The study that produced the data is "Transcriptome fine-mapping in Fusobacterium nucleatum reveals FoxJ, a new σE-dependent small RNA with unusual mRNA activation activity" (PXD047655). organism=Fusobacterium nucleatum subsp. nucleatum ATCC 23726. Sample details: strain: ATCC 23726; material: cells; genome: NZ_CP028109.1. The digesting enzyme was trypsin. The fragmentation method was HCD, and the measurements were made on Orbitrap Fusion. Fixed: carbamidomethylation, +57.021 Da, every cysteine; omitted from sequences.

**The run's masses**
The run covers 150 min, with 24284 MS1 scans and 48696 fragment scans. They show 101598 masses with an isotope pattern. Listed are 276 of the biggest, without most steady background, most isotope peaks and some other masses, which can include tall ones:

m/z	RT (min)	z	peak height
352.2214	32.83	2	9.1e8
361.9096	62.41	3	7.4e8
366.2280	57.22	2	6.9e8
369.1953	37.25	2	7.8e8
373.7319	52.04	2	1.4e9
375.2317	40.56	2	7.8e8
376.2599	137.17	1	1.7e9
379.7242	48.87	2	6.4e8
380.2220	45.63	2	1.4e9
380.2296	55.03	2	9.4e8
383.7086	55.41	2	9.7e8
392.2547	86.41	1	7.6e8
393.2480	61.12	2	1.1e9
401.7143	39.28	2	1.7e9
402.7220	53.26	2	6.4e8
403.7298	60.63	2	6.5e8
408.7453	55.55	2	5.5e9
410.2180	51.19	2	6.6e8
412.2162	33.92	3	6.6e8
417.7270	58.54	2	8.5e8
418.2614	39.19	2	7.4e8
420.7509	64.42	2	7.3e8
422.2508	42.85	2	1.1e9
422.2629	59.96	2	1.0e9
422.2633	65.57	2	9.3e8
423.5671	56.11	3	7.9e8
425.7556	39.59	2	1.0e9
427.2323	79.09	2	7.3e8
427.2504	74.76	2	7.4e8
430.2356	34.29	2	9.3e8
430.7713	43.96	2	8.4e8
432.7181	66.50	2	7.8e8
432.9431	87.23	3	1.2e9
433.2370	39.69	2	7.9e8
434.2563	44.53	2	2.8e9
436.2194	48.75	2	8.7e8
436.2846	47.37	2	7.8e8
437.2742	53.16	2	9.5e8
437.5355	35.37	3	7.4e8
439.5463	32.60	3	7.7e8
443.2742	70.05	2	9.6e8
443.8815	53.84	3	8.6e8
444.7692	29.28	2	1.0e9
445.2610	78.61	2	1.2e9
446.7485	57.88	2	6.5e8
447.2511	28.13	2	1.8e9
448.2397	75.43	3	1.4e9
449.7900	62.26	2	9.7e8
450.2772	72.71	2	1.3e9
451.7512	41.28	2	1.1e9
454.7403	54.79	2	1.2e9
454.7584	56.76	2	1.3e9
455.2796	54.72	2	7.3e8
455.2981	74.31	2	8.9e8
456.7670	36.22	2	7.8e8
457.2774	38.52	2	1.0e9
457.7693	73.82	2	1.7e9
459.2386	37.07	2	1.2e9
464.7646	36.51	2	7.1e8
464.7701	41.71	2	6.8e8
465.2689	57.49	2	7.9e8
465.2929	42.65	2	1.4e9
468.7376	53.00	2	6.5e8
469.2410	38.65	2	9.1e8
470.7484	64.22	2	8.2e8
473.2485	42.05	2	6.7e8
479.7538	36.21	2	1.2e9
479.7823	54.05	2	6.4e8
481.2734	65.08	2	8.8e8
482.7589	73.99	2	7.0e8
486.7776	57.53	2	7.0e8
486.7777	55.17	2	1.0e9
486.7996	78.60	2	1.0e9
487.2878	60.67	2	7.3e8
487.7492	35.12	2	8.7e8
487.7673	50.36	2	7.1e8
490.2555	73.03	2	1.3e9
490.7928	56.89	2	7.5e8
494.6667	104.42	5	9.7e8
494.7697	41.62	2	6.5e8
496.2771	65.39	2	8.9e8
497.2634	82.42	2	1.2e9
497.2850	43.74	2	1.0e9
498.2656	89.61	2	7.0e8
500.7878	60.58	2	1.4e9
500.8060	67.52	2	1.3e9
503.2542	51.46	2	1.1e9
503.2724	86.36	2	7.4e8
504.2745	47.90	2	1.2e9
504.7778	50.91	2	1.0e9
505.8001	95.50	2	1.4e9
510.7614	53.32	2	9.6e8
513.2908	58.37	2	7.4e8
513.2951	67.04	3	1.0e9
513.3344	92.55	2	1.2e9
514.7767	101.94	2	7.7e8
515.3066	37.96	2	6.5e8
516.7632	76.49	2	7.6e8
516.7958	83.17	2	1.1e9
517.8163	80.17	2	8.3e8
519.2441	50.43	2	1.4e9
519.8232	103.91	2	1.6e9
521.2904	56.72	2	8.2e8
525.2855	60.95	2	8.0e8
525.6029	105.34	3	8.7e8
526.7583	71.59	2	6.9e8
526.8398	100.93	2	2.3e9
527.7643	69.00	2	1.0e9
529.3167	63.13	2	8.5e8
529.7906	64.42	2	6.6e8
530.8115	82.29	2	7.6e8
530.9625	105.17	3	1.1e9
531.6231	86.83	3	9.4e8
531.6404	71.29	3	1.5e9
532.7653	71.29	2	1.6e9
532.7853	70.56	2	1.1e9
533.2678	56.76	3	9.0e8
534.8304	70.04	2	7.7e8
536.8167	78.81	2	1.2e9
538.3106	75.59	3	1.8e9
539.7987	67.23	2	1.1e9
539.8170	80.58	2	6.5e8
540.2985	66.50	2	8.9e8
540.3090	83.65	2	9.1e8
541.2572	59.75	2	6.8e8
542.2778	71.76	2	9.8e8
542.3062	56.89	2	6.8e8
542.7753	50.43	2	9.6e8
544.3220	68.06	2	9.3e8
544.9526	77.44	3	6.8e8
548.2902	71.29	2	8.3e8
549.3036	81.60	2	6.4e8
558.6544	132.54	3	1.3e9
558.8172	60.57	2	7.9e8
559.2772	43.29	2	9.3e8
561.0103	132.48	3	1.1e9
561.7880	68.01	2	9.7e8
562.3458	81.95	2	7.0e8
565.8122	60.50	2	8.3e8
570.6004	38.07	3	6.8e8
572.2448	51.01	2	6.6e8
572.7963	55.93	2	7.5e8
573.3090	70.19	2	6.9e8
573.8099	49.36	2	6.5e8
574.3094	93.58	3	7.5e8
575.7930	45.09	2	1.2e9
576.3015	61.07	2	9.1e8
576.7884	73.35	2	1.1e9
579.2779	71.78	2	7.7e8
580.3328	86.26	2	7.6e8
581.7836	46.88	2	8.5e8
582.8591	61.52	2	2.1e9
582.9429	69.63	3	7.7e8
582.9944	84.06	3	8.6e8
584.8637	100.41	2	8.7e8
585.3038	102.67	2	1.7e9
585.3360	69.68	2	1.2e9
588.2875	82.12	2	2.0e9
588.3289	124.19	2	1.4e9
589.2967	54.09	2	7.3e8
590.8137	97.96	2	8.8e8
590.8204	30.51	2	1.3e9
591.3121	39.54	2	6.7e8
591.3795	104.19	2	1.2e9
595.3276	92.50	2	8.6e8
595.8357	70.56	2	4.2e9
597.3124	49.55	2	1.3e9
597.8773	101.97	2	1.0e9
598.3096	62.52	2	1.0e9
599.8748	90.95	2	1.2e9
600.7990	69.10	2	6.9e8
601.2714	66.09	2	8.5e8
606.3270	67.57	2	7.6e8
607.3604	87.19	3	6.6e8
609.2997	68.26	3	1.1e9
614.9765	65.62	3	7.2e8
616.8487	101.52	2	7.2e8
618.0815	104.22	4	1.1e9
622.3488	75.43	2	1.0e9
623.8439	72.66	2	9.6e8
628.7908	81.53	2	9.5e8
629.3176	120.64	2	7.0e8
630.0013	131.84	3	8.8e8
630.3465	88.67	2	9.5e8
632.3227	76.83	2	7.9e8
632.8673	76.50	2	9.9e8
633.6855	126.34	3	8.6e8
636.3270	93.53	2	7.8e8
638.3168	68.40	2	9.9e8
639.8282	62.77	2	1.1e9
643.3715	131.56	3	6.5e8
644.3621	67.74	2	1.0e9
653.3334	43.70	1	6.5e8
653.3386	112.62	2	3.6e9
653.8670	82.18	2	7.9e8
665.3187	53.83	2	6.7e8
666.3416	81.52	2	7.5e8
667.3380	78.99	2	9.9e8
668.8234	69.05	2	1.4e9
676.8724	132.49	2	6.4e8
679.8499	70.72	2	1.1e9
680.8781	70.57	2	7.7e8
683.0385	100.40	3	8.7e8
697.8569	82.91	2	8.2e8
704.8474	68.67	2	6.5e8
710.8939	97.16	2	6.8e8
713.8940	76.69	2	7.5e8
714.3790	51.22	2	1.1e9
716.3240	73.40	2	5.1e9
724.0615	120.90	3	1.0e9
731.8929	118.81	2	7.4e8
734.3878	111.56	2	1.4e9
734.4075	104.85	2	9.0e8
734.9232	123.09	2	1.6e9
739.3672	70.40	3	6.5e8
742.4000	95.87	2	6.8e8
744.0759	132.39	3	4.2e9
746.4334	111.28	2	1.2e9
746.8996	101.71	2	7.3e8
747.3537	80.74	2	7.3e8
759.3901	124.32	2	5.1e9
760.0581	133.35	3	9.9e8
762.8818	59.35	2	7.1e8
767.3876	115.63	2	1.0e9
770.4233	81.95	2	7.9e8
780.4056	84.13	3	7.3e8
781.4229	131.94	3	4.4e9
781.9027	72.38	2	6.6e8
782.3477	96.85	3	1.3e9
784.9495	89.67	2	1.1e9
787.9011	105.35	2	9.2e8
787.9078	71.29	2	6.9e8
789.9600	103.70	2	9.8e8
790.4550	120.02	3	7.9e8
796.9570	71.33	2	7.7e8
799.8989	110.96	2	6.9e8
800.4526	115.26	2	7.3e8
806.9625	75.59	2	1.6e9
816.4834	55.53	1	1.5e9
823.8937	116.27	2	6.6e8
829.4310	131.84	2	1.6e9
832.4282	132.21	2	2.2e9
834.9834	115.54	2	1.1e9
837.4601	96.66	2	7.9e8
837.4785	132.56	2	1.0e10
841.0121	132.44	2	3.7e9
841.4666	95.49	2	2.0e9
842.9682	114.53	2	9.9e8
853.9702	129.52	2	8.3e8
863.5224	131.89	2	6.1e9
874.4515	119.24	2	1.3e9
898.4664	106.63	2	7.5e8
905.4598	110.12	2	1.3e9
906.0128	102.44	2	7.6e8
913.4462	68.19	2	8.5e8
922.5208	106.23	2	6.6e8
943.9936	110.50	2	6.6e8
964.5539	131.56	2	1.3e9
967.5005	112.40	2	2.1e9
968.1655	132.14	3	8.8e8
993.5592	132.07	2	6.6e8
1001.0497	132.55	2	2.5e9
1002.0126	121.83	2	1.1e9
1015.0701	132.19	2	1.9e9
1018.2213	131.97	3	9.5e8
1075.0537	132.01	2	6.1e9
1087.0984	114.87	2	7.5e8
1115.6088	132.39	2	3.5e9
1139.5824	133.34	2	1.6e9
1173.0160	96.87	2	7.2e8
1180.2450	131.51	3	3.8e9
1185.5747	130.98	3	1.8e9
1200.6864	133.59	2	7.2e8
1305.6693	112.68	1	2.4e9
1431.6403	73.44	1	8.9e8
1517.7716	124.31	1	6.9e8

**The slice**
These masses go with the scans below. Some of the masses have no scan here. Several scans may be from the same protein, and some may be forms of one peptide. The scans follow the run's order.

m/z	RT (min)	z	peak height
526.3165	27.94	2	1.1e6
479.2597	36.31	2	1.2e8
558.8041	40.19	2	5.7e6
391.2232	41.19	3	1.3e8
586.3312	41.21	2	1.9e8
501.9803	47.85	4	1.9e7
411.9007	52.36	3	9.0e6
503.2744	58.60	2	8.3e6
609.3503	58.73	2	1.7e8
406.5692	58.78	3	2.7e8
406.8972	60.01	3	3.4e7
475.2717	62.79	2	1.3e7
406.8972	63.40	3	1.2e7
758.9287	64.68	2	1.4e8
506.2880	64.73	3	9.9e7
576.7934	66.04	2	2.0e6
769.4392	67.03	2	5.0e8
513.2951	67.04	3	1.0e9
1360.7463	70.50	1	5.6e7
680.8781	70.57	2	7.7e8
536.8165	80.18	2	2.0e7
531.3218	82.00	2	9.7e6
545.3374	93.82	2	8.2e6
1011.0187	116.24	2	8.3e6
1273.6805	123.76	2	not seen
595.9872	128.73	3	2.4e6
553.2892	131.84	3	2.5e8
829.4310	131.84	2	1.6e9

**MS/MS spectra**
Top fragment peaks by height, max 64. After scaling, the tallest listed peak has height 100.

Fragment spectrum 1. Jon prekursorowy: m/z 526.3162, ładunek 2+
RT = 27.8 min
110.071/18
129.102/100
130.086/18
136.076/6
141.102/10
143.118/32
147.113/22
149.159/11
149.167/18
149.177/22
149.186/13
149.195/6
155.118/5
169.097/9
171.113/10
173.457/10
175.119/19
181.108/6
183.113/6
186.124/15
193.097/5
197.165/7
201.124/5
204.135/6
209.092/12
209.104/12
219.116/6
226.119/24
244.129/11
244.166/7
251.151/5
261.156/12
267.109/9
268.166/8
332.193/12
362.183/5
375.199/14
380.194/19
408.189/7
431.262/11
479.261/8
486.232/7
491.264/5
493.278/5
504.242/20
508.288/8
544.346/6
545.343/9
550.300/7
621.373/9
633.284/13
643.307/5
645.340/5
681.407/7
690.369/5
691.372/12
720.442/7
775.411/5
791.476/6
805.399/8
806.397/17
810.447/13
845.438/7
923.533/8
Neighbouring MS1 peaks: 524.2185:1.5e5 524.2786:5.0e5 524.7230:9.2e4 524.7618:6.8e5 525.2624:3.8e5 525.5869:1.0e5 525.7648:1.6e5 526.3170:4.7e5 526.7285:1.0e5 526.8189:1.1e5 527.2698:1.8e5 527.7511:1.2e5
Fragment ions: 110.071: H immonium; 129.102: y1-H2O; 130.086: y1-NH3; 147.113: y1; 244.129: y2-NH3; 261.156: y2; 332.193: y3; 362.183: int. IEH-H2O; 380.194: int. IEH; 431.262: y4; 479.261: int. EHLV; 491.264: b4-NH3; 493.278: int. IEHL; 508.288: b4; 544.346: y5; 621.373: b5; 681.407: y6; 720.442: b6; 791.476: b7; 810.447: y7; 923.533: y8
Candidate: KIEHLVANK
P(correct): 99%
Protein: Ribosome maturation factor RimM (rimM, Q8RGK8)

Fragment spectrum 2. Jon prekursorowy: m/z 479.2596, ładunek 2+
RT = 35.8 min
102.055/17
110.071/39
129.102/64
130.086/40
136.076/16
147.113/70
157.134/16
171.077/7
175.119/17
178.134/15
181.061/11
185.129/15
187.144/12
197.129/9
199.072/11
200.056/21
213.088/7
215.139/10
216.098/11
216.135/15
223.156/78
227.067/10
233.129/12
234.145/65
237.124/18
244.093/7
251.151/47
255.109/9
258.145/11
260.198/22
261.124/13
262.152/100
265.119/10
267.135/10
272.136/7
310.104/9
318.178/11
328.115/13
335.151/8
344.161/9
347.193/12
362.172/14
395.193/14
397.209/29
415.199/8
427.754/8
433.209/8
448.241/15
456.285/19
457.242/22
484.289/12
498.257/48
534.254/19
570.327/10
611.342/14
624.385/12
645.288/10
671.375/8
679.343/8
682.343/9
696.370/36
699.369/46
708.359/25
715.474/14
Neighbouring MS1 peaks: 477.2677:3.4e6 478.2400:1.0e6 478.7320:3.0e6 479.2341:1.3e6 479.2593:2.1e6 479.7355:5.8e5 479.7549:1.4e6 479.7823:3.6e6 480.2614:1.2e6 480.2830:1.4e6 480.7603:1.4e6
Fragment ions: 175.119: y1; 255.109: b2-NH3; 262.152: y2; 272.136: b2; 484.289: b4; 679.343: b6-NH3; 696.370: b6
Candidate: RDVLPDSR
P(correct): 90%
Protein: Small ribosomal subunit protein uS7 (rpsG, Q8RIM0)

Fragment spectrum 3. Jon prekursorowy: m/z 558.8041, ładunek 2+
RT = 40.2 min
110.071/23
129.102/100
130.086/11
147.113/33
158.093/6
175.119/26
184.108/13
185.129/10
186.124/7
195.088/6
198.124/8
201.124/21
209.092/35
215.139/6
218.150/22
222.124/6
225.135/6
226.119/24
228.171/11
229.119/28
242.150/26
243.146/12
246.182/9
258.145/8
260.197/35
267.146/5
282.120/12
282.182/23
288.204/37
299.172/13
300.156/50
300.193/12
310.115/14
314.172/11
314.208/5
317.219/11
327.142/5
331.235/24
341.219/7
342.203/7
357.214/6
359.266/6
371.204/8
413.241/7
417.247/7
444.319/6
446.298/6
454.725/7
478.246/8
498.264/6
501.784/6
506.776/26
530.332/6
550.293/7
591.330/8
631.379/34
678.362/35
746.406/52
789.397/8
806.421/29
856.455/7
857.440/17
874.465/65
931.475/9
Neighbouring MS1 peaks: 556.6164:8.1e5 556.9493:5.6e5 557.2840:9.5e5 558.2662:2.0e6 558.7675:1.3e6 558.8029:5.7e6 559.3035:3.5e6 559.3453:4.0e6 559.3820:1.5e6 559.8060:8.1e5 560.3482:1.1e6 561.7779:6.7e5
Fragment ions: 158.093: y1-NH3; 175.119: y1; 225.135: b2-H2O; 226.119: b2-NH3; 243.146: b2; 288.204: y2; 371.204: b3; 417.247: y3; 501.784: y8++; 530.332: y4; 550.293: precursor-NH3++; 631.379: y5; 746.406: y6; 856.455: y7-H2O; 857.440: y7-NH3; 874.465: y7
Candidate: NKQDTIEIR
P(correct): 99%
Protein: Ribosome maturation factor RimM (rimM, Q8RGK8)

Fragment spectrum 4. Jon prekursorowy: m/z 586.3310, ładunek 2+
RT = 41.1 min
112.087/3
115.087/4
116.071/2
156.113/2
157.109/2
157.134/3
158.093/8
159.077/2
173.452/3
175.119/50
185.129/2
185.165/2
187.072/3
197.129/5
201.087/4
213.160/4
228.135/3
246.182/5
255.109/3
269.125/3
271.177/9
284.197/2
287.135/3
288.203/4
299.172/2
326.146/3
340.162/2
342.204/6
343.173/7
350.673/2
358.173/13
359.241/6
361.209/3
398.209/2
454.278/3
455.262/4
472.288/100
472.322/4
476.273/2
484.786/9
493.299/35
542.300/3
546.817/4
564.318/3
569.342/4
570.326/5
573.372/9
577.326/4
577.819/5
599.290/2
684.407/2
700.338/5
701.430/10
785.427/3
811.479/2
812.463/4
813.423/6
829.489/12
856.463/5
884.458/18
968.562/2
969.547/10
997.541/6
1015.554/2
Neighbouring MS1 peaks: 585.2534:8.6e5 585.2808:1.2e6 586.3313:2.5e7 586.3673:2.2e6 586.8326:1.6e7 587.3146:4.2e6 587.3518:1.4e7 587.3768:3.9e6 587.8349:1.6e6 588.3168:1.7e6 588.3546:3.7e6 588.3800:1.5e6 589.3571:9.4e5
Fragment ions: 112.087: R-NH3 immonium; 157.109: y1-H2O; 157.134: int. LA-CO; 158.093: y1-NH3; 159.077: a2; 175.119: y1; 185.129: int. LA; 187.072: b2; 271.177: y2-NH3; 288.203: y2; 326.146: b3-NH3; 340.162: int. QQT-H2O; 343.173: b3; 350.673: b6++; 358.173: int. QQT; 359.241: y3; 398.209: b7-H2O++; 472.322: y4; 484.786: y8-NH3++; 493.299: y8++; 542.300: y9-NH3++; 573.372: y5; 577.326: precursor-H2O++; 577.819: precursor-NH3++; 599.290: b5; 684.407: y6-NH3; 700.338: b6; 701.430: y6; 785.427: a7; 811.479: y7-H2O; 812.463: y7-NH3; 813.423: b7; 829.489: y7; 856.463: a8; 884.458: b8; 968.562: y8-NH3; 969.547: a9; 997.541: b9
Candidate: ADRQQTLAIR
P(correct): 99%
Protein: Small ribosomal subunit protein uS7 (rpsG, Q8RIM0)

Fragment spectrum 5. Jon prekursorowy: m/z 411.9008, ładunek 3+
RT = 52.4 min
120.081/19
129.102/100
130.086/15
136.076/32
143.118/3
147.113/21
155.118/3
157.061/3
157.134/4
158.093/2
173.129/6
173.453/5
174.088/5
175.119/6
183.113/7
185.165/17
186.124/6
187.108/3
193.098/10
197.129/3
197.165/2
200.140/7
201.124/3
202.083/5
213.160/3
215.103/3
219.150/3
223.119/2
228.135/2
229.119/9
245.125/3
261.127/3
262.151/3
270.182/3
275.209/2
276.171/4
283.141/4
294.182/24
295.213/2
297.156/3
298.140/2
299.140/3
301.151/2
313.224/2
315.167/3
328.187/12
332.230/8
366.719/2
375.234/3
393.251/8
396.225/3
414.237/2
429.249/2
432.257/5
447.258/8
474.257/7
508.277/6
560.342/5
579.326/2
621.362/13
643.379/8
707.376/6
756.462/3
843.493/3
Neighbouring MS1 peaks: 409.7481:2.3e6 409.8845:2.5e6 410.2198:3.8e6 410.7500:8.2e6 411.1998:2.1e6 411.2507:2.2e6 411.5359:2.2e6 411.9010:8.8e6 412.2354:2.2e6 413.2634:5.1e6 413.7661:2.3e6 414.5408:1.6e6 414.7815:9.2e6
Fragment ions: 129.102: y1-H2O; 130.086: y1-NH3; 147.113: y1; 185.165: a2; 213.160: b2; 275.209: y2; 332.230: y3; 396.225: b4-H2O; 414.237: b4; 429.249: y4-H2O; 447.258: y4; 560.342: y5; 643.379: y6-CH4SO; 707.376: y6; 756.462: y7-CH4SO; 843.493: y8-CH4SO
Candidate: VINSIM[Oxidation]LDGKK
P(correct): 99%
Protein: Small ribosomal subunit protein uS7 (rpsG, Q8RIM0)

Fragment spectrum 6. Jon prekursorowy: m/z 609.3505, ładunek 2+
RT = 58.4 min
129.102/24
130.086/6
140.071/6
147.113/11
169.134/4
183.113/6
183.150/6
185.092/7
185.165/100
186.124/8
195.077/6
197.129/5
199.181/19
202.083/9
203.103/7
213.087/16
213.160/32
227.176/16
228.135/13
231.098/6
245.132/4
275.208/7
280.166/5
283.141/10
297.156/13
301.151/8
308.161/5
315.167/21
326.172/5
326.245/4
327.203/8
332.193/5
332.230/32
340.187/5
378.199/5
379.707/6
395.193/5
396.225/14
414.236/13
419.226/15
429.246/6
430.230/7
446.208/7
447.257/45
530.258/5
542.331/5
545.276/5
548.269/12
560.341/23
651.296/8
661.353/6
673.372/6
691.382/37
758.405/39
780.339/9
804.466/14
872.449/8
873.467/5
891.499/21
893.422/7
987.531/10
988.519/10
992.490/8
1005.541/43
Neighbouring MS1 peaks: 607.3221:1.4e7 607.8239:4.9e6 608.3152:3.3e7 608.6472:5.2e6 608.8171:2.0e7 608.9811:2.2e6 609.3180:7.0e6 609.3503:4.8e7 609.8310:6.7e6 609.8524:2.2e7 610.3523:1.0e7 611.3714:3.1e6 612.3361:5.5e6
Compared with scan 5, the neutral mass is about 15.99 Da lighter. The peaks in common include scan 5's b2, b4, y1, y2, y3, y4 and y5. Shifted by that mass: that scan's y6 to 691.382.
Fragment ions: 129.102: y1-H2O; 130.086: y1-NH3; 147.113: y1; 185.165: a2; 186.124: int. GK; 202.083: int. NS; 213.160: b2; 228.135: int. IN; 245.132: int. IM; 275.208: y2; 297.156: int. INS-H2O; 301.151: int. DGK; 315.167: int. INS; 327.203: b3; 332.230: y3; 396.225: b4-H2O; 414.236: b4; 429.246: y4-H2O; 430.230: y4-NH3; 446.208: int. NSIM; 447.257: y4; 542.331: y5-H2O; 560.341: y5; 673.372: y6-H2O; 691.382: y6; 804.466: y7; 891.499: y8; 987.531: y9-H2O; 988.519: y9-NH3; 1005.541: y9
Candidate: VINSIMLDGKK
P(correct): 99%
Protein: Small ribosomal subunit protein uS7 (rpsG, Q8RIM0)

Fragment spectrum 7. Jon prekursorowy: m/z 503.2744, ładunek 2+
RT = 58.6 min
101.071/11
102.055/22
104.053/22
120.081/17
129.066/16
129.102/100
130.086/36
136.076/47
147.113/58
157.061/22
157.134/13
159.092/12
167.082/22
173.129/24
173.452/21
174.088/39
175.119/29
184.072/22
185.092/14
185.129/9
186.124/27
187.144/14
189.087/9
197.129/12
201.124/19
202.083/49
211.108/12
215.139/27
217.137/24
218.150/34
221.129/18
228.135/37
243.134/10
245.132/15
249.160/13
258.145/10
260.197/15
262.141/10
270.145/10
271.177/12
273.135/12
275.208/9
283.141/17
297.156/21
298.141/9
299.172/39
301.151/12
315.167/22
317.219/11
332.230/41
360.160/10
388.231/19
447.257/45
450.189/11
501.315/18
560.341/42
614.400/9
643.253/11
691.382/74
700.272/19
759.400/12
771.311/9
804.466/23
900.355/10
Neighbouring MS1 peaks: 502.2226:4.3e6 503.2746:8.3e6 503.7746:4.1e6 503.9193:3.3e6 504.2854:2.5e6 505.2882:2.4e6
Compared with scan 6, the neutral mass is about 212.15 Da lighter. Recurring here: scan 6's y1, y2, y3, y4, y5, y6 and y7. Moved by the same mass: that scan's b4 to 202.083 (b2 here).
Fragment ions: 104.053: M immonium; 129.102: y1-H2O; 130.086: y1-NH3; 147.113: y1; 174.088: a2; 184.072: b2-H2O; 202.083: b2; 275.208: y2; 297.156: b3-H2O; 298.141: b3-NH3; 301.151: int. DGK; 315.167: b3; 332.230: y3; 360.160: int. MLD; 447.257: y4; 560.341: y5; 691.382: y6; 804.466: y7
Candidate: NSIMLDGKK
P(correct): 99%
Protein: Small ribosomal subunit protein uS7 (rpsG, Q8RIM0)

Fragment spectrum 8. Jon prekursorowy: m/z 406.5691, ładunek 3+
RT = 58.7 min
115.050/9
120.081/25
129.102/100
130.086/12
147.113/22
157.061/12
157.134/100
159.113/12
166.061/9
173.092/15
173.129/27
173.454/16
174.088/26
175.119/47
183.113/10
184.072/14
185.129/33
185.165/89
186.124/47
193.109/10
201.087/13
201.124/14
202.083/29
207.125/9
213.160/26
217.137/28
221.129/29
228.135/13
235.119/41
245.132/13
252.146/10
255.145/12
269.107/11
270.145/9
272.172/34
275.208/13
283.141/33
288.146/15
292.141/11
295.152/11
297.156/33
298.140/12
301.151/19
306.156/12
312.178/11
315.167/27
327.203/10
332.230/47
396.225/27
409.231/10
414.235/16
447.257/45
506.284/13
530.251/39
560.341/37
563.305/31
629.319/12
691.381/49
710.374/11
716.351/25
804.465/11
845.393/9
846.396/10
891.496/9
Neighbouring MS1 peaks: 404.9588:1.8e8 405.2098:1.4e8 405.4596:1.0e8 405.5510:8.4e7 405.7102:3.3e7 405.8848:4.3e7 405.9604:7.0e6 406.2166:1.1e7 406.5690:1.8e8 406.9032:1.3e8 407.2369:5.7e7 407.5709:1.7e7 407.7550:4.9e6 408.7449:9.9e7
The same neutral mass as scan 6, at another charge and at about the same time. Recurring here: that scan's y1, y2, y3, y4, y5, y6, y7 and y8.
Fragment ions: 129.102: y1-H2O; 130.086: y1-NH3; 147.113: y1; 185.165: a2; 213.160: b2; 275.208: y2; 297.156: int. INS-H2O; 301.151: int. DGK; 315.167: int. INS; 327.203: b3; 332.230: y3; 396.225: b4-H2O; 414.235: b4; 447.257: y4; 560.341: y5; 691.381: y6; 804.465: y7; 891.496: y8
Candidate: VINSIMLDGKK
P(correct): 99%
Protein: Small ribosomal subunit protein uS7 (rpsG, Q8RIM0)
Looks chimeric with: AILAESVSMHR (3+), giving 175.119: y1; 185.129: b2; 312.178: y2; 530.251: y4; 629.319: y5; 716.351: y6; 845.393: y7

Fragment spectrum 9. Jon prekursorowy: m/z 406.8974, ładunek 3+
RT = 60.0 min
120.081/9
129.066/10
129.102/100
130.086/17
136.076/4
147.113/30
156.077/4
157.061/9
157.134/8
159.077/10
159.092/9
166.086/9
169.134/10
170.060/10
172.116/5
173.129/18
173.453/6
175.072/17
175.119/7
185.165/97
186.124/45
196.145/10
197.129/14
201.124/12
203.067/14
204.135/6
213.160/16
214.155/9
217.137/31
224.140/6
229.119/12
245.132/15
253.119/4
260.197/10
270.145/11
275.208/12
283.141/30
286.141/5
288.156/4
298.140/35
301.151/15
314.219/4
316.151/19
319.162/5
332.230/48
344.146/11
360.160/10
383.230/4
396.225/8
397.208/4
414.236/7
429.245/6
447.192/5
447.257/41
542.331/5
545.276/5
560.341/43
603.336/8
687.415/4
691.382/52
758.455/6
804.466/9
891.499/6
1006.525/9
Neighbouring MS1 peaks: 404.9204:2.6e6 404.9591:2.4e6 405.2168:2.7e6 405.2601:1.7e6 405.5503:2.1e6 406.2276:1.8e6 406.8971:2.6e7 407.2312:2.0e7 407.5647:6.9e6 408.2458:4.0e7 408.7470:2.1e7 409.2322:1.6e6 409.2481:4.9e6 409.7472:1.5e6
Compared with scan 6, this peptide measures about 0.98 Da heavier. Recurring here: scan 6's y1, y2, y3, y4, y5, y6, y7 and y8. Shifted by that mass: that scan's y9 to 1006.525.
Fragment ions: 129.102: y1-H2O; 130.086: y1-NH3; 147.113: y1; 185.165: a2; 213.160: b2; 275.208: y2; 286.141: int. LDG; 298.140: int. IN[Deamidated]S-H2O; 301.151: int. DGK; 314.219: y3-H2O; 316.151: int. IN[Deamidated]S; 332.230: y3; 360.160: int. MLD; 397.208: b4-H2O; 414.236: int. LDGK; 429.245: y4-H2O; 447.192: int. N[Deamidated]SIM; 447.257: y4; 542.331: y5-H2O; 560.341: y5; 691.382: y6; 804.466: y7; 891.499: y8; 1006.525: y9
Candidate: VIN[Deamidated]SIMLDGKK
P(correct): 95%
Protein: Small ribosomal subunit protein uS7 (rpsG, Q8RIM0)

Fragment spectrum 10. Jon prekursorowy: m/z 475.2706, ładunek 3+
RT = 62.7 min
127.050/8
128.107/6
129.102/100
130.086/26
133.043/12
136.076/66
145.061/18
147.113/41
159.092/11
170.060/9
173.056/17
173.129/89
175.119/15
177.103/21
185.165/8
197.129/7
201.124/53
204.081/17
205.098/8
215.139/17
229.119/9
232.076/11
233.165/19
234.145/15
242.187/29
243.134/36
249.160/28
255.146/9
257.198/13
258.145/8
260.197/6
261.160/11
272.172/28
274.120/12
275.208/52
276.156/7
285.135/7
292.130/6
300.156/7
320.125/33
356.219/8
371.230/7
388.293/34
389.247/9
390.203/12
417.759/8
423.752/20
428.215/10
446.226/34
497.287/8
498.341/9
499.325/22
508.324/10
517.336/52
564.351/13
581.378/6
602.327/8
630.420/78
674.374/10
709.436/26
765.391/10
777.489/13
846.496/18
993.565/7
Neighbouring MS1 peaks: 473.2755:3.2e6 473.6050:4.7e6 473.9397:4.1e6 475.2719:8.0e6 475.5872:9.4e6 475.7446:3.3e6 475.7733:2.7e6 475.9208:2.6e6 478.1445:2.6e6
Fragment ions: none made
Candidate: unknown

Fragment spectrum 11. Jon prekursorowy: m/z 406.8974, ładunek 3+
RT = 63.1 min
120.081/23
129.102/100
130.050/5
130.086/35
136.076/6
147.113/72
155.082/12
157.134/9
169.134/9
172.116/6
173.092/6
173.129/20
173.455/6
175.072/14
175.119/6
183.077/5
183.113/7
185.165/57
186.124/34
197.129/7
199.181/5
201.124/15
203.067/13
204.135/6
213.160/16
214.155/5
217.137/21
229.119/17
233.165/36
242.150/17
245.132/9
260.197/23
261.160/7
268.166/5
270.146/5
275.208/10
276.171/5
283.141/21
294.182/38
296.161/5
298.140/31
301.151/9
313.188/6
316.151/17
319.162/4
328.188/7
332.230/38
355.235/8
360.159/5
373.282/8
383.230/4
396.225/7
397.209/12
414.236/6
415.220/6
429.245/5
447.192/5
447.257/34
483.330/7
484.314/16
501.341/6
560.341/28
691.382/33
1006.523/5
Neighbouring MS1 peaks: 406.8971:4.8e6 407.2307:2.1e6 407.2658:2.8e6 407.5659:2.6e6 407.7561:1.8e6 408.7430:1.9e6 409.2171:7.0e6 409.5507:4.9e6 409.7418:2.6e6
The same precursor as scan 9, but 3 min later. The peaks in common include scan 9's b2, y1, y2, y3, y4, y5, y6 and y9.
Fragment ions: 129.102: y1-H2O; 130.086: y1-NH3; 147.113: y1; 185.165: a2; 213.160: b2; 275.208: y2; 298.140: int. IN[Deamidated]S-H2O; 301.151: int. DGK; 316.151: int. IN[Deamidated]S; 328.188: b3; 332.230: y3; 360.159: int. MLD; 397.209: b4-H2O; 414.236: int. LDGK; 415.220: b4; 429.245: y4-H2O; 447.192: int. N[Deamidated]SIM; 447.257: y4; 560.341: y5; 691.382: y6; 1006.523: y9
Candidate: VIN[Deamidated]SIMLDGKK
P(correct): 98%
Protein: Small ribosomal subunit protein uS7 (rpsG, Q8RIM0)

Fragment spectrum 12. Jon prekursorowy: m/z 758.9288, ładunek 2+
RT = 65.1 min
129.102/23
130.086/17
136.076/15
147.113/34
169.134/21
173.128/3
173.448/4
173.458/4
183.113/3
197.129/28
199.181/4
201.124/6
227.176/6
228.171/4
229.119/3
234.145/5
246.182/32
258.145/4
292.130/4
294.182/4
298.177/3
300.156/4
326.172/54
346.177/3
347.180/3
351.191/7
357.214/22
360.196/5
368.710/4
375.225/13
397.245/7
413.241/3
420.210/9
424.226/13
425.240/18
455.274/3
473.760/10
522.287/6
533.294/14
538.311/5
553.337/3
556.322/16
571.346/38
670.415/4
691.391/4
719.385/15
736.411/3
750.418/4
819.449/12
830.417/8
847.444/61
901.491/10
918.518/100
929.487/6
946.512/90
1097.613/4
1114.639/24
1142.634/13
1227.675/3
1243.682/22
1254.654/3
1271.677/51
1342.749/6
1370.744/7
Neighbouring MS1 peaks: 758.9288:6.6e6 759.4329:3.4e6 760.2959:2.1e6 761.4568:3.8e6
Fragment ions: 129.102: y1-H2O; 130.086: y1-NH3; 136.076: Y immonium; 147.113: y1; 169.134: int. VP-CO; 197.129: int. VP; 201.124: int. VE-CO; 228.171: y2-H2O; 229.119: int. VE; 246.182: y2; 292.130: int. YQ; 326.172: int. PVE; 351.191: b7-H2O++; 357.214: y3-H2O; 360.196: b7++; 375.225: y3; 424.226: b8++; 425.240: int. VPVE; 455.274: b5; 473.760: b9++; 522.287: b10++; 538.311: b6-H2O; 553.337: y5-H2O; 556.322: b6; 571.346: y5; 670.415: y6; 691.391: a7; 719.385: b7; 750.418: precursor-NH3++; 819.449: a8; 830.417: b8-NH3; 847.444: b8; 918.518: a9; 929.487: b9-NH3; 946.512: b9; 1114.639: a11; 1142.634: b11; 1243.682: a12; 1254.654: b12-NH3; 1271.677: b12; 1342.749: y13-H2O; 1370.744: b13
Candidate: RIGGATYQVPVEVK
P(correct): 99%
Protein: Small ribosomal subunit protein uS7 (rpsG, Q8RIM0)

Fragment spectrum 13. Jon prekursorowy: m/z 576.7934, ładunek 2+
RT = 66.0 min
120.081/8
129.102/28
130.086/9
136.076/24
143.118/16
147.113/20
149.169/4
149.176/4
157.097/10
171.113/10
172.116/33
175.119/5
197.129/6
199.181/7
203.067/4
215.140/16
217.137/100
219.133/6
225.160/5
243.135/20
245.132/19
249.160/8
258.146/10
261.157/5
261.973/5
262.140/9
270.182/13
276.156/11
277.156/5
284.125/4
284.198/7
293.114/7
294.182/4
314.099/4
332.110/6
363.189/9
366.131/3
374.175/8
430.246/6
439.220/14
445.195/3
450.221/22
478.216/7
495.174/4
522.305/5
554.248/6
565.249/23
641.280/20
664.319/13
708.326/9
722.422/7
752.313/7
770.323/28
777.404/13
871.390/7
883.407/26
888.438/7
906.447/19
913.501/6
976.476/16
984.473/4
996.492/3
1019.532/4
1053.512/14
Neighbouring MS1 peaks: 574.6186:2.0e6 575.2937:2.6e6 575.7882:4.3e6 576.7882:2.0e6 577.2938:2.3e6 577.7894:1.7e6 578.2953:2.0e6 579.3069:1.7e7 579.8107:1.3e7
Fragment ions: 129.102: a2; 130.086: y1-NH3; 136.076: Y immonium; 147.113: y1; 157.097: b2; 258.146: y2-H2O; 270.182: b3; 276.156: y2; 284.198: int. GLL; 314.099: int. ESD-H2O; 332.110: int. ESD; 366.131: int. SDY; 439.220: y3; 445.195: int. LESD; 495.174: int. ESDY; 554.248: y4; 641.280: y5; 752.313: y6-H2O; 770.323: y6; 883.407: y7; 996.492: y8; 1053.512: y9
Candidate: VGLLESDYEK
P(correct): 99%
Protein: ABC transporter, ATP-binding protein (nikE2, D5RB32)

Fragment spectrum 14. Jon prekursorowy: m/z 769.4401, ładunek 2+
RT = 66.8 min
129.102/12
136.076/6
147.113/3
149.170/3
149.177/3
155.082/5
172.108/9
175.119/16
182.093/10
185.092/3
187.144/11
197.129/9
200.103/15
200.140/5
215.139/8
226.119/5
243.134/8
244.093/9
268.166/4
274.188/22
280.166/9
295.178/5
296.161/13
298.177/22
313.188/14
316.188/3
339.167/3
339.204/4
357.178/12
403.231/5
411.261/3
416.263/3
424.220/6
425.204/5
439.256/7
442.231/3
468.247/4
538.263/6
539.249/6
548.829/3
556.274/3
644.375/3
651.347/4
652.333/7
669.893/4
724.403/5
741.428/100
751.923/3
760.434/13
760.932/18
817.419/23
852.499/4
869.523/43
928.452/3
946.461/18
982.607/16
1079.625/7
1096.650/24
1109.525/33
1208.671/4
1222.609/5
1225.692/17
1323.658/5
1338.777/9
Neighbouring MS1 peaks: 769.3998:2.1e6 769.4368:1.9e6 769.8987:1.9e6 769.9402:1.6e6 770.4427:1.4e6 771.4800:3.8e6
Fragment ions: 172.108: a2; 175.119: y1; 182.093: b2-H2O; 200.103: b2; 226.119: int. PQ; 243.134: int. LE; 244.093: int. EN; 274.188: y2; 295.178: b3-H2O; 296.161: b3-NH3; 313.188: b3; 339.167: int. LEN-H2O; 339.204: int. PQI; 357.178: int. LEN; 403.231: y3; 424.220: b4-H2O; 425.204: b4-NH3; 442.231: b4; 468.247: int. PQIE; 538.263: b5-H2O; 539.249: b5-NH3; 548.829: y9++; 556.274: b5; 644.375: y5; 651.347: b6-H2O; 652.333: b6-NH3; 669.893: y11++; 724.403: y6-NH3; 741.428: y6; 760.434: precursor-H2O++; 760.932: precursor-NH3++; 852.499: y7-NH3; 869.523: y7; 982.607: y8; 1079.625: y9-NH3; 1096.650: y9; 1208.671: y10-NH3; 1225.692: y10; 1338.777: y11
Candidate: QALENIKPQIEVR
P(correct): 99%
Protein: Small ribosomal subunit protein uS7 (rpsG, Q8RIM0)
Looks chimeric with: ITTIYEGTNEIQR (2+), giving 215.139: b2; 316.188: b3; 416.263: y3; 817.419: y7; 946.461: y8; 1109.525: y9; 1222.609: y10; 1323.658: y11

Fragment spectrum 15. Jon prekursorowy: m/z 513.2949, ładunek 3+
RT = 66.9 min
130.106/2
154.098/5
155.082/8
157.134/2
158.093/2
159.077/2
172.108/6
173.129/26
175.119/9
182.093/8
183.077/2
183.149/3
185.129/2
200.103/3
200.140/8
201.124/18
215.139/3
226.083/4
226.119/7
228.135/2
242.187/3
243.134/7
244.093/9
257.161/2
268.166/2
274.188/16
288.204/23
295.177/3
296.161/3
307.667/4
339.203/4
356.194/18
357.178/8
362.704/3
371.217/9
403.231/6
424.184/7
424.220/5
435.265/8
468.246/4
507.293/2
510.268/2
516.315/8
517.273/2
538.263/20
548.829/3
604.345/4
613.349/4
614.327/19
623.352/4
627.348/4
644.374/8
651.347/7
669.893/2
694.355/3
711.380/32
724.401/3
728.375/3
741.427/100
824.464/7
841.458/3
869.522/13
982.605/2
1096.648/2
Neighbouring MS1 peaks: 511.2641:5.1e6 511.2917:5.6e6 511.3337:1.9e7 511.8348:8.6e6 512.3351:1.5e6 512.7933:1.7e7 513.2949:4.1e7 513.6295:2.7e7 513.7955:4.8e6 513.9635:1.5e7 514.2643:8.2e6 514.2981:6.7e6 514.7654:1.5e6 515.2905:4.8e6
The same neutral mass as scan 14, in a different charge state and at about the same time. The peaks in common include scan 14's y3, y5, y6, y7, y8, y9, y9++ and y11++.
Fragment ions: 157.134: int. AL-CO; 158.093: y1-NH3; 172.108: a2; 175.119: y1; 182.093: b2-H2O; 183.077: b2-NH3; 185.129: int. AL; 200.103: b2; 200.140: int. NI-CO; 215.139: int. LE-CO; 226.083: int. EN-H2O; 226.119: int. PQ; 228.135: int. NI; 242.187: int. IK; 243.134: int. LE; 244.093: int. EN; 257.161: y2-NH3; 274.188: y2; 295.177: b3-H2O; 296.161: b3-NH3; 339.203: int. PQI; 357.178: int. LEN; 362.704: y6-NH3++; 371.217: y6++; 403.231: y3; 424.220: b4-H2O; 435.265: y7++; 468.246: int. PQIE; 507.293: precursor-H2O+++; 516.315: y4; 538.263: b5-H2O; 548.829: y9++; 604.345: y10-H2O++; 613.349: y10++; 627.348: y5-NH3; 644.374: y5; 651.347: b6-H2O; 669.893: y11++; 724.401: y6-NH3; 741.427: y6; 869.522: y7; 982.605: y8; 1096.648: y9
Candidate: QALENIKPQIEVR
P(correct): 99%
Protein: Small ribosomal subunit protein uS7 (rpsG, Q8RIM0)
Looks chimeric with: SILPPNDIR (2+), giving 201.124: b2; 288.204: y2; 517.273: y4; 614.327: y5; 711.380: y6; 824.464: y7

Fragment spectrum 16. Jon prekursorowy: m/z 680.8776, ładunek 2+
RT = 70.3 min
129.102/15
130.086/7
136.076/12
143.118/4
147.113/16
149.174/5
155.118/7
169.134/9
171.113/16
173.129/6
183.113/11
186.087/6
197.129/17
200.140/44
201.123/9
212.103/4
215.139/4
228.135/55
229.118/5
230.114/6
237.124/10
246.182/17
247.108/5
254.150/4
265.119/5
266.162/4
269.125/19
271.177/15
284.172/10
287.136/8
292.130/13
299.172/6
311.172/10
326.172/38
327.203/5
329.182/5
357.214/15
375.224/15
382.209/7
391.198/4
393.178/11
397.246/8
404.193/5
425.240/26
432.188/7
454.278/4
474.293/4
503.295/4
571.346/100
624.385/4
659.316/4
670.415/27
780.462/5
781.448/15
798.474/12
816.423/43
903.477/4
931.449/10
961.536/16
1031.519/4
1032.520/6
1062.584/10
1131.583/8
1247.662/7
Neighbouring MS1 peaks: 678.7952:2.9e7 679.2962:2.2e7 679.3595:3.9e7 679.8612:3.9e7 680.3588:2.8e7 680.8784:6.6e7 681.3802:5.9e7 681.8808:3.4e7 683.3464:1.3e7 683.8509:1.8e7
Compared with scan 12, the neutral mass is about 156.10 Da lighter. Recurring here: scan 12's y1, y2, y3, y5 and y6. Moved by the same mass: scan 12's b5 to 299.172 (b4 here).
Fragment ions: 129.102: y1-H2O; 130.086: y1-NH3; 136.076: Y immonium; 143.118: a2; 147.113: y1; 169.134: int. VP-CO; 171.113: b2; 186.087: int. GGA; 197.129: int. VP; 200.140: a3; 201.123: int. VE-CO; 212.103: int. GAT-H2O; 228.135: b3; 229.118: int. VE; 230.114: int. GAT; 237.124: int. TY-CO; 246.182: y2; 247.108: int. TY-H2O; 265.119: int. TY; 271.177: a4; 287.136: int. GGAT; 292.130: int. YQ; 299.172: b4; 326.172: int. PVE; 357.214: y3-H2O; 375.224: y3; 382.209: b5-H2O; 391.198: int. YQV; 393.178: int. TYQ; 425.240: int. VPVE; 474.293: y4; 571.346: y5; 670.415: y6; 780.462: y7-H2O; 781.448: y7-NH3; 798.474: y7; 961.536: y8; 1062.584: y9; 1247.662: y12
Candidate: IGGATYQVPVEVK
P(correct): 99%
Protein: Small ribosomal subunit protein uS7 (rpsG, Q8RIM0)
Looks chimeric with: NIVEYDGIGLHK (2+), giving 284.172: y2; 327.203: b3; 454.278: y4; 624.385: y6; 1031.519: y9

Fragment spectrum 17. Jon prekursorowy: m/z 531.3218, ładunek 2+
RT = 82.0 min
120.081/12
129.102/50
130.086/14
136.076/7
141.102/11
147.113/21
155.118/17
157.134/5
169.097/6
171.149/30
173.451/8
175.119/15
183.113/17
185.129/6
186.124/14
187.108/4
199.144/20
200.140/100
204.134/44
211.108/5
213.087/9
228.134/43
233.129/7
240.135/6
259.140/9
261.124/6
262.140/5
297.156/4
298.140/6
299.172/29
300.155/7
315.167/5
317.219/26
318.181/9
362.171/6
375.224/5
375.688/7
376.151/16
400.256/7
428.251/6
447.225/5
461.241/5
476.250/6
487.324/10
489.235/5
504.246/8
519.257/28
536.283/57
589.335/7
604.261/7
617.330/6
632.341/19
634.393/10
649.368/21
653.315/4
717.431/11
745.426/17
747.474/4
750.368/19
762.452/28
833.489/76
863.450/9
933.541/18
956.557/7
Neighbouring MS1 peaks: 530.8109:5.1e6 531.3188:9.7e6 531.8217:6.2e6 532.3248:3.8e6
Fragment ions: 120.081: F immonium; 129.102: y1-H2O; 130.086: y1-NH3; 147.113: y1; 169.097: b2-NH3; 186.124: b2; 187.108: y2-NH3; 204.134: y2; 297.156: b3-H2O; 298.140: b3-NH3; 300.155: int. GEI; 315.167: b3; 317.219: y3; 318.181: int. IFG; 400.256: a4; 428.251: b4; 447.225: int. GEIF; 487.324: y5; 632.341: b6; 634.393: y6; 717.431: a7; 745.426: b7; 747.474: y7; 933.541: y9
Candidate: KGEIFGILGK
P(correct): 99%
Protein: ABC transporter, ATP-binding protein (nikE2, D5RB32)
Looks chimeric with: NIALIPYTR (2+), giving 175.119: y1; 228.134: b2; 299.172: b3; 536.283: y4; 649.368: y5; 762.452: y6; 833.489: y7

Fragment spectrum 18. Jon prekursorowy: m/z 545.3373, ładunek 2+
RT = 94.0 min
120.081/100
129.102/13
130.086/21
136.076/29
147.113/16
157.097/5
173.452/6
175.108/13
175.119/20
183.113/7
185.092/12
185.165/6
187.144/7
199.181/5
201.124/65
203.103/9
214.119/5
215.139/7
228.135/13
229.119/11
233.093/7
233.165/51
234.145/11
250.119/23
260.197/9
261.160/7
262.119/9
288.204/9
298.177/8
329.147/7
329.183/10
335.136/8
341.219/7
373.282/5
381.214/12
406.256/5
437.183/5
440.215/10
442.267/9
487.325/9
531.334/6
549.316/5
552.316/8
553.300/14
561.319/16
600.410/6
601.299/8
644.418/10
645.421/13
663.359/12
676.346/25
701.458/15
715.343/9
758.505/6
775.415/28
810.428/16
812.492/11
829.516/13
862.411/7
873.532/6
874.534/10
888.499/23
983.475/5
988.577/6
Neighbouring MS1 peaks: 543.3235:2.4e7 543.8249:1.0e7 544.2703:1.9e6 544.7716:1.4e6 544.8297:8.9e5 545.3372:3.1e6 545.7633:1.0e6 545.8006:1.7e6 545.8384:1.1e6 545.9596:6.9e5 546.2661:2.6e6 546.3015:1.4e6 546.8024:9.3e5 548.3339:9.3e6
Fragment ions: 120.081: F immonium; 129.102: y1-H2O; 130.086: y1-NH3; 147.113: y1; 233.165: a2; 260.197: y2; 261.160: b2; 329.183: int. TLN; 341.219: int. LNL; 373.282: y3; 406.256: y7-H2O++; 442.267: int. TLNL; 487.325: y4; 600.410: y5; 701.458: y6; 812.492: y7-NH3; 829.516: y7
Candidate: FLQTLNLIK
P(correct): 99%
Protein: ABC transporter, ATP-binding protein (nikE2, D5RB32)
Looks chimeric with: TTLVDCLLR (2+), giving 175.119: y1; 203.103: b2; 288.204: y2; 561.319: y4; 676.346: y5; 775.415: y6; 888.499: y7

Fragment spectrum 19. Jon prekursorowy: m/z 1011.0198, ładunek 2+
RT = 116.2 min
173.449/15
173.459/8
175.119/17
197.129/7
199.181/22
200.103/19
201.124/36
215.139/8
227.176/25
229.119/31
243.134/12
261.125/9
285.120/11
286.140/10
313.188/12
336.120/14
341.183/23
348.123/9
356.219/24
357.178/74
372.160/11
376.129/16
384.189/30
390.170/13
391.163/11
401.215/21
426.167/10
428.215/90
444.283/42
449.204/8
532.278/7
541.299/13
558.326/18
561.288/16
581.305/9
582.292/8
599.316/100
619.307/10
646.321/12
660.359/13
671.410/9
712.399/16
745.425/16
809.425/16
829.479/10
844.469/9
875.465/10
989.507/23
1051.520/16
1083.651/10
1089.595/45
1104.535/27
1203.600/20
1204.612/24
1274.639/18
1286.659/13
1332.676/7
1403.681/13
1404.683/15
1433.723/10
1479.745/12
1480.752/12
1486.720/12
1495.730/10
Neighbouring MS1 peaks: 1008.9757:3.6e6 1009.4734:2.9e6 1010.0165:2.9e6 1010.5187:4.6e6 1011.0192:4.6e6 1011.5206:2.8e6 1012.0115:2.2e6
Fragment ions: 201.124: a2; 229.119: b2; 313.188: int. IQA; 357.178: b3; 391.163: int. FQD; 428.215: b4; 444.283: y4; 532.278: int. PYSAL; 541.299: b5; 558.326: y5; 646.321: int. PYSALN; 671.410: y6; 829.479: y8; 1089.595: y10; 1332.676: y12; 1479.745: y13; 1480.752: y13 iso1
Candidate: DIQAIFQDPYSALNPSLK isolated at M+1
P(correct): 98%
Protein: ABC transporter, ATP-binding protein (nikE2, D5RB32)

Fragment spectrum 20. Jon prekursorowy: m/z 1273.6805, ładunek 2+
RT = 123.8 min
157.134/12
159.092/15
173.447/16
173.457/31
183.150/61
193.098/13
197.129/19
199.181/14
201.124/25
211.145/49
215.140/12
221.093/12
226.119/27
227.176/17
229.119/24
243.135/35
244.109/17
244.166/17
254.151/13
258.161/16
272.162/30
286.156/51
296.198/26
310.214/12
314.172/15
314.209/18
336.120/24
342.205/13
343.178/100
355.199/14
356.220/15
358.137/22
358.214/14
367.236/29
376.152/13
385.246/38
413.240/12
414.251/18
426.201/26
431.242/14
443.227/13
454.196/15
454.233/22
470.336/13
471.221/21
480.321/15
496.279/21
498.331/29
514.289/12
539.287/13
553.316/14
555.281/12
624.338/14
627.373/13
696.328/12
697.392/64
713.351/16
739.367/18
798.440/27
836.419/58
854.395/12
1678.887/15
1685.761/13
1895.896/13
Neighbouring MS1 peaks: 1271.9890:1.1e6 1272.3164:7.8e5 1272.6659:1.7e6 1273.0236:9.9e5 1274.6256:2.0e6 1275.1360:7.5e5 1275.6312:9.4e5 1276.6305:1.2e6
Fragment ions: none made
Candidate: no confident match

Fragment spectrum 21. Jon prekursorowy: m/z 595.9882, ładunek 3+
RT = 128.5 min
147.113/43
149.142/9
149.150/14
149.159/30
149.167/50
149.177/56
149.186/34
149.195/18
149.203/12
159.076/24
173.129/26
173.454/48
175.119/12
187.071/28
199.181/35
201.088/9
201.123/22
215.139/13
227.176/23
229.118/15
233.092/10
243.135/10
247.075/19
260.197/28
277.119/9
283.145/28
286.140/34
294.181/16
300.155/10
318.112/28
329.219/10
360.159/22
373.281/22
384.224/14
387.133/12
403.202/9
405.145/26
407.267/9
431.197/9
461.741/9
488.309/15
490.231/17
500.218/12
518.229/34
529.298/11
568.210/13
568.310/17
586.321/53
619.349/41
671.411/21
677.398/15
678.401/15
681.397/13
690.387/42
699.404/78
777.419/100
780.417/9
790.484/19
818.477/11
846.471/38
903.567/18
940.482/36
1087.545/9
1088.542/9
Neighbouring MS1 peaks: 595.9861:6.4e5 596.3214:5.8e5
Fragment ions: 147.113: y1; 260.197: y2; 300.155: int. EGI; 318.112: int. AMD; 329.219: b3; 360.159: int. MDL; 373.281: y3; 405.145: int. SAMD; 431.197: int. AMDL; 461.741: y8-H2O++; 488.309: y4; 529.298: b5; 568.310: b6-H2O; 586.321: b6; 619.349: y5; 671.411: a7; 681.397: b7-H2O; 690.387: y6; 699.404: b7; 777.419: y7; 818.477: a8; 846.471: b8; 940.482: y8; 1087.545: y9; 1088.542: y9 iso1
Candidate: KSIAEGIFYSAMDLIK
P(correct): 99%
Protein: Small ribosomal subunit protein uS7 (rpsG, Q8RIM0)

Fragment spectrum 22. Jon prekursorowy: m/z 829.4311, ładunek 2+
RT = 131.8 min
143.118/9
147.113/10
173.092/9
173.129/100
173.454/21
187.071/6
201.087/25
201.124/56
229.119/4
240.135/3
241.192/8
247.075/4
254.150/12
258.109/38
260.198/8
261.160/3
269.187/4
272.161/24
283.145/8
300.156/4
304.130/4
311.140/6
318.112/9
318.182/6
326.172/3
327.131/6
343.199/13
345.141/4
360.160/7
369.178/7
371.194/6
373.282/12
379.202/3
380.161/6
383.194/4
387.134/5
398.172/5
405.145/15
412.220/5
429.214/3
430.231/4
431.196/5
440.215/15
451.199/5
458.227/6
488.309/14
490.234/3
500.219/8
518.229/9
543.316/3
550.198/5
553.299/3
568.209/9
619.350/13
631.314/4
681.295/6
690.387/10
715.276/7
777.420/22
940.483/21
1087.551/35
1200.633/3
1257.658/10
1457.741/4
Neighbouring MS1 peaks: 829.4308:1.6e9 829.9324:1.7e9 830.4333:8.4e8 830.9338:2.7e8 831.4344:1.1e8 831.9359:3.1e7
Against scan 21, this peptide measures about 128.10 Da lighter. The peaks in common include scan 21's y2, y3, y4, y5, y6, y7, y8 and y9. Moved by the same mass: scan 21's b3 to 201.124 (b2 here), b6 to 458.227 (b5 here).
Fragment ions: 147.113: y1; 173.092: int. AE-CO; 173.129: a2; 187.071: int. EG; 201.087: int. AE; 201.124: b2; 229.119: int. DL; 247.075: int. MD; 254.150: b3-H2O; 258.109: int. AEG; 260.198: y2; 261.160: int. IF; 272.161: b3; 283.145: int. FY-CO; 300.156: int. EGI; 311.140: int. FY; 318.112: int. AMD; 318.182: int. GIF; 360.160: int. MDL; 371.194: int. IAEG; 373.282: y3; 380.161: int. FYS-H2O; 383.194: b4-H2O; 398.172: int. FYS; 405.145: int. SAMD; 430.231: a5; 431.196: int. AMDL; 440.215: b5-H2O; 458.227: b5; 488.309: y4; 553.299: b6-H2O; 619.350: y5; 690.387: y6; 777.420: y7; 940.483: y8; 1087.551: y9; 1200.633: y10; 1257.658: y11; 1457.741: y13
Candidate: SIAEGIFYSAMDLIK
P(correct): 99%
Protein: Small ribosomal subunit protein uS7 (rpsG, Q8RIM0)

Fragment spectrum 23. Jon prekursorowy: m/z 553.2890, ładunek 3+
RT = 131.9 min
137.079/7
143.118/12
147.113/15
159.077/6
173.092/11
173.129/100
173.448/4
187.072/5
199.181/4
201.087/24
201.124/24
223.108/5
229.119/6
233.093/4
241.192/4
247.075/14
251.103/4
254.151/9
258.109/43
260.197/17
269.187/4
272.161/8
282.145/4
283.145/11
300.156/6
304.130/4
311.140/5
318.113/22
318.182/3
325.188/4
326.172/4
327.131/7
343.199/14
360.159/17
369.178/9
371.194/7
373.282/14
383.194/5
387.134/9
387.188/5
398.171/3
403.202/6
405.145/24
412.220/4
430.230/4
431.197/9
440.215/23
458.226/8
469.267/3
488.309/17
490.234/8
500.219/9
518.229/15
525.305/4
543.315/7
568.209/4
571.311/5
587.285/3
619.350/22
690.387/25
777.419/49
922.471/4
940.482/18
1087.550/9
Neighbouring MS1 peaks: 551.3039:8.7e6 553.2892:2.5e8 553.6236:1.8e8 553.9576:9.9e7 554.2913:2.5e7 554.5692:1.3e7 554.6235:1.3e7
The same neutral mass as scan 22, in a different charge state and at about the same time. Recurring here: scan 22's y2, y3, y4, y5, y6, y7, y8 and y9.
Fragment ions: 147.113: y1; 159.077: int. SA; 173.092: int. AE-CO; 173.129: a2; 187.072: int. EG; 201.087: int. AE; 201.124: b2; 223.108: int. YS-CO; 229.119: int. DL; 233.093: int. YS-H2O; 247.075: int. MD; 251.103: int. YS; 254.151: b3-H2O; 258.109: int. AEG; 260.197: y2; 272.161: b3; 282.145: int. EGI-H2O; 283.145: int. FY-CO; 300.156: int. EGI; 311.140: int. FY; 318.113: int. AMD; 318.182: int. GIF; 360.159: int. MDL; 371.194: int. IAEG; 373.282: y3; 383.194: b4-H2O; 398.171: int. FYS; 405.145: int. SAMD; 430.230: a5; 431.197: int. AMDL; 440.215: b5-H2O; 458.226: b5; 488.309: y4; 543.315: a6; 571.311: b6; 619.350: y5; 690.387: y6; 777.419: y7; 922.471: y8-H2O; 940.482: y8; 1087.550: y9
Candidate: SIAEGIFYSAMDLIK
P(correct): 99%
Protein: Small ribosomal subunit protein uS7 (rpsG, Q8RIM0)

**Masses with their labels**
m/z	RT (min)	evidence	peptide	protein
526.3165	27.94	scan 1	KIEHLVANK	rimM
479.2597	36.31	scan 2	RDVLPDSR	rpsG
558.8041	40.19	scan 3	NKQDTIEIR	rimM
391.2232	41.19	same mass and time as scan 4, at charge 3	ADRQQTLAIR	rpsG
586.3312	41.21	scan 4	ADRQQTLAIR	rpsG
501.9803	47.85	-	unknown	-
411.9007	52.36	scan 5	VINSIM[Oxidation]LDGKK	rpsG
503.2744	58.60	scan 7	NSIMLDGKK	rpsG
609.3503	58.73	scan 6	VINSIMLDGKK	rpsG
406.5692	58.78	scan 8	VINSIMLDGKK	rpsG
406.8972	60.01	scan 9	VIN[Deamidated]SIMLDGKK	rpsG
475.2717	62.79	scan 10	unknown	-
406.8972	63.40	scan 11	VIN[Deamidated]SIMLDGKK	rpsG
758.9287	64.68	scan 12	RIGGATYQVPVEVK	rpsG
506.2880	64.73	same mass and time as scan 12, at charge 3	RIGGATYQVPVEVK	rpsG
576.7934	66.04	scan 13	VGLLESDYEK	nikE2
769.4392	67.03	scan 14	QALENIKPQIEVR	rpsG
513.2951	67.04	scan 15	QALENIKPQIEVR	rpsG
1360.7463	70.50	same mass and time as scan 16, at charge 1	IGGATYQVPVEVK	rpsG
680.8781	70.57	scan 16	IGGATYQVPVEVK	rpsG
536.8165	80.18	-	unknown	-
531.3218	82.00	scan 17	KGEIFGILGK	nikE2
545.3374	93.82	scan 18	FLQTLNLIK	nikE2
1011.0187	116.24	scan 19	DIQAIFQDPYSALNPSLK isolated at M+1	nikE2
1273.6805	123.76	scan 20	unknown	-
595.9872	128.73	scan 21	KSIAEGIFYSAMDLIK	rpsG
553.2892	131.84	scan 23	SIAEGIFYSAMDLIK	rpsG
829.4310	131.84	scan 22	SIAEGIFYSAMDLIK	rpsG

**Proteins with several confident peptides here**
- Scans 1 and 3: 2 peptides of Ribosome maturation factor RimM (rimM, Q8RGK8). These scans cover residues 52-60 and 70-78 of its 173 residues.
- Scans 2, 4, 5, 6, 7, 8, 9, 11, 12, 14, 15, 16, 21, 22 and 23: 9 peptides of Small ribosomal subunit protein uS7 (rpsG, Q8RIM0). These scans cover residues 10-17, 26-51, 64-76 and 79-102 of its 156 residues.
- Scans 13, 17, 18 and 19: 4 peptides of ABC transporter, ATP-binding protein (nikE2, D5RB32). These scans cover residues 27-36, 73-90, 121-130 and 234-242 of its 244 residues.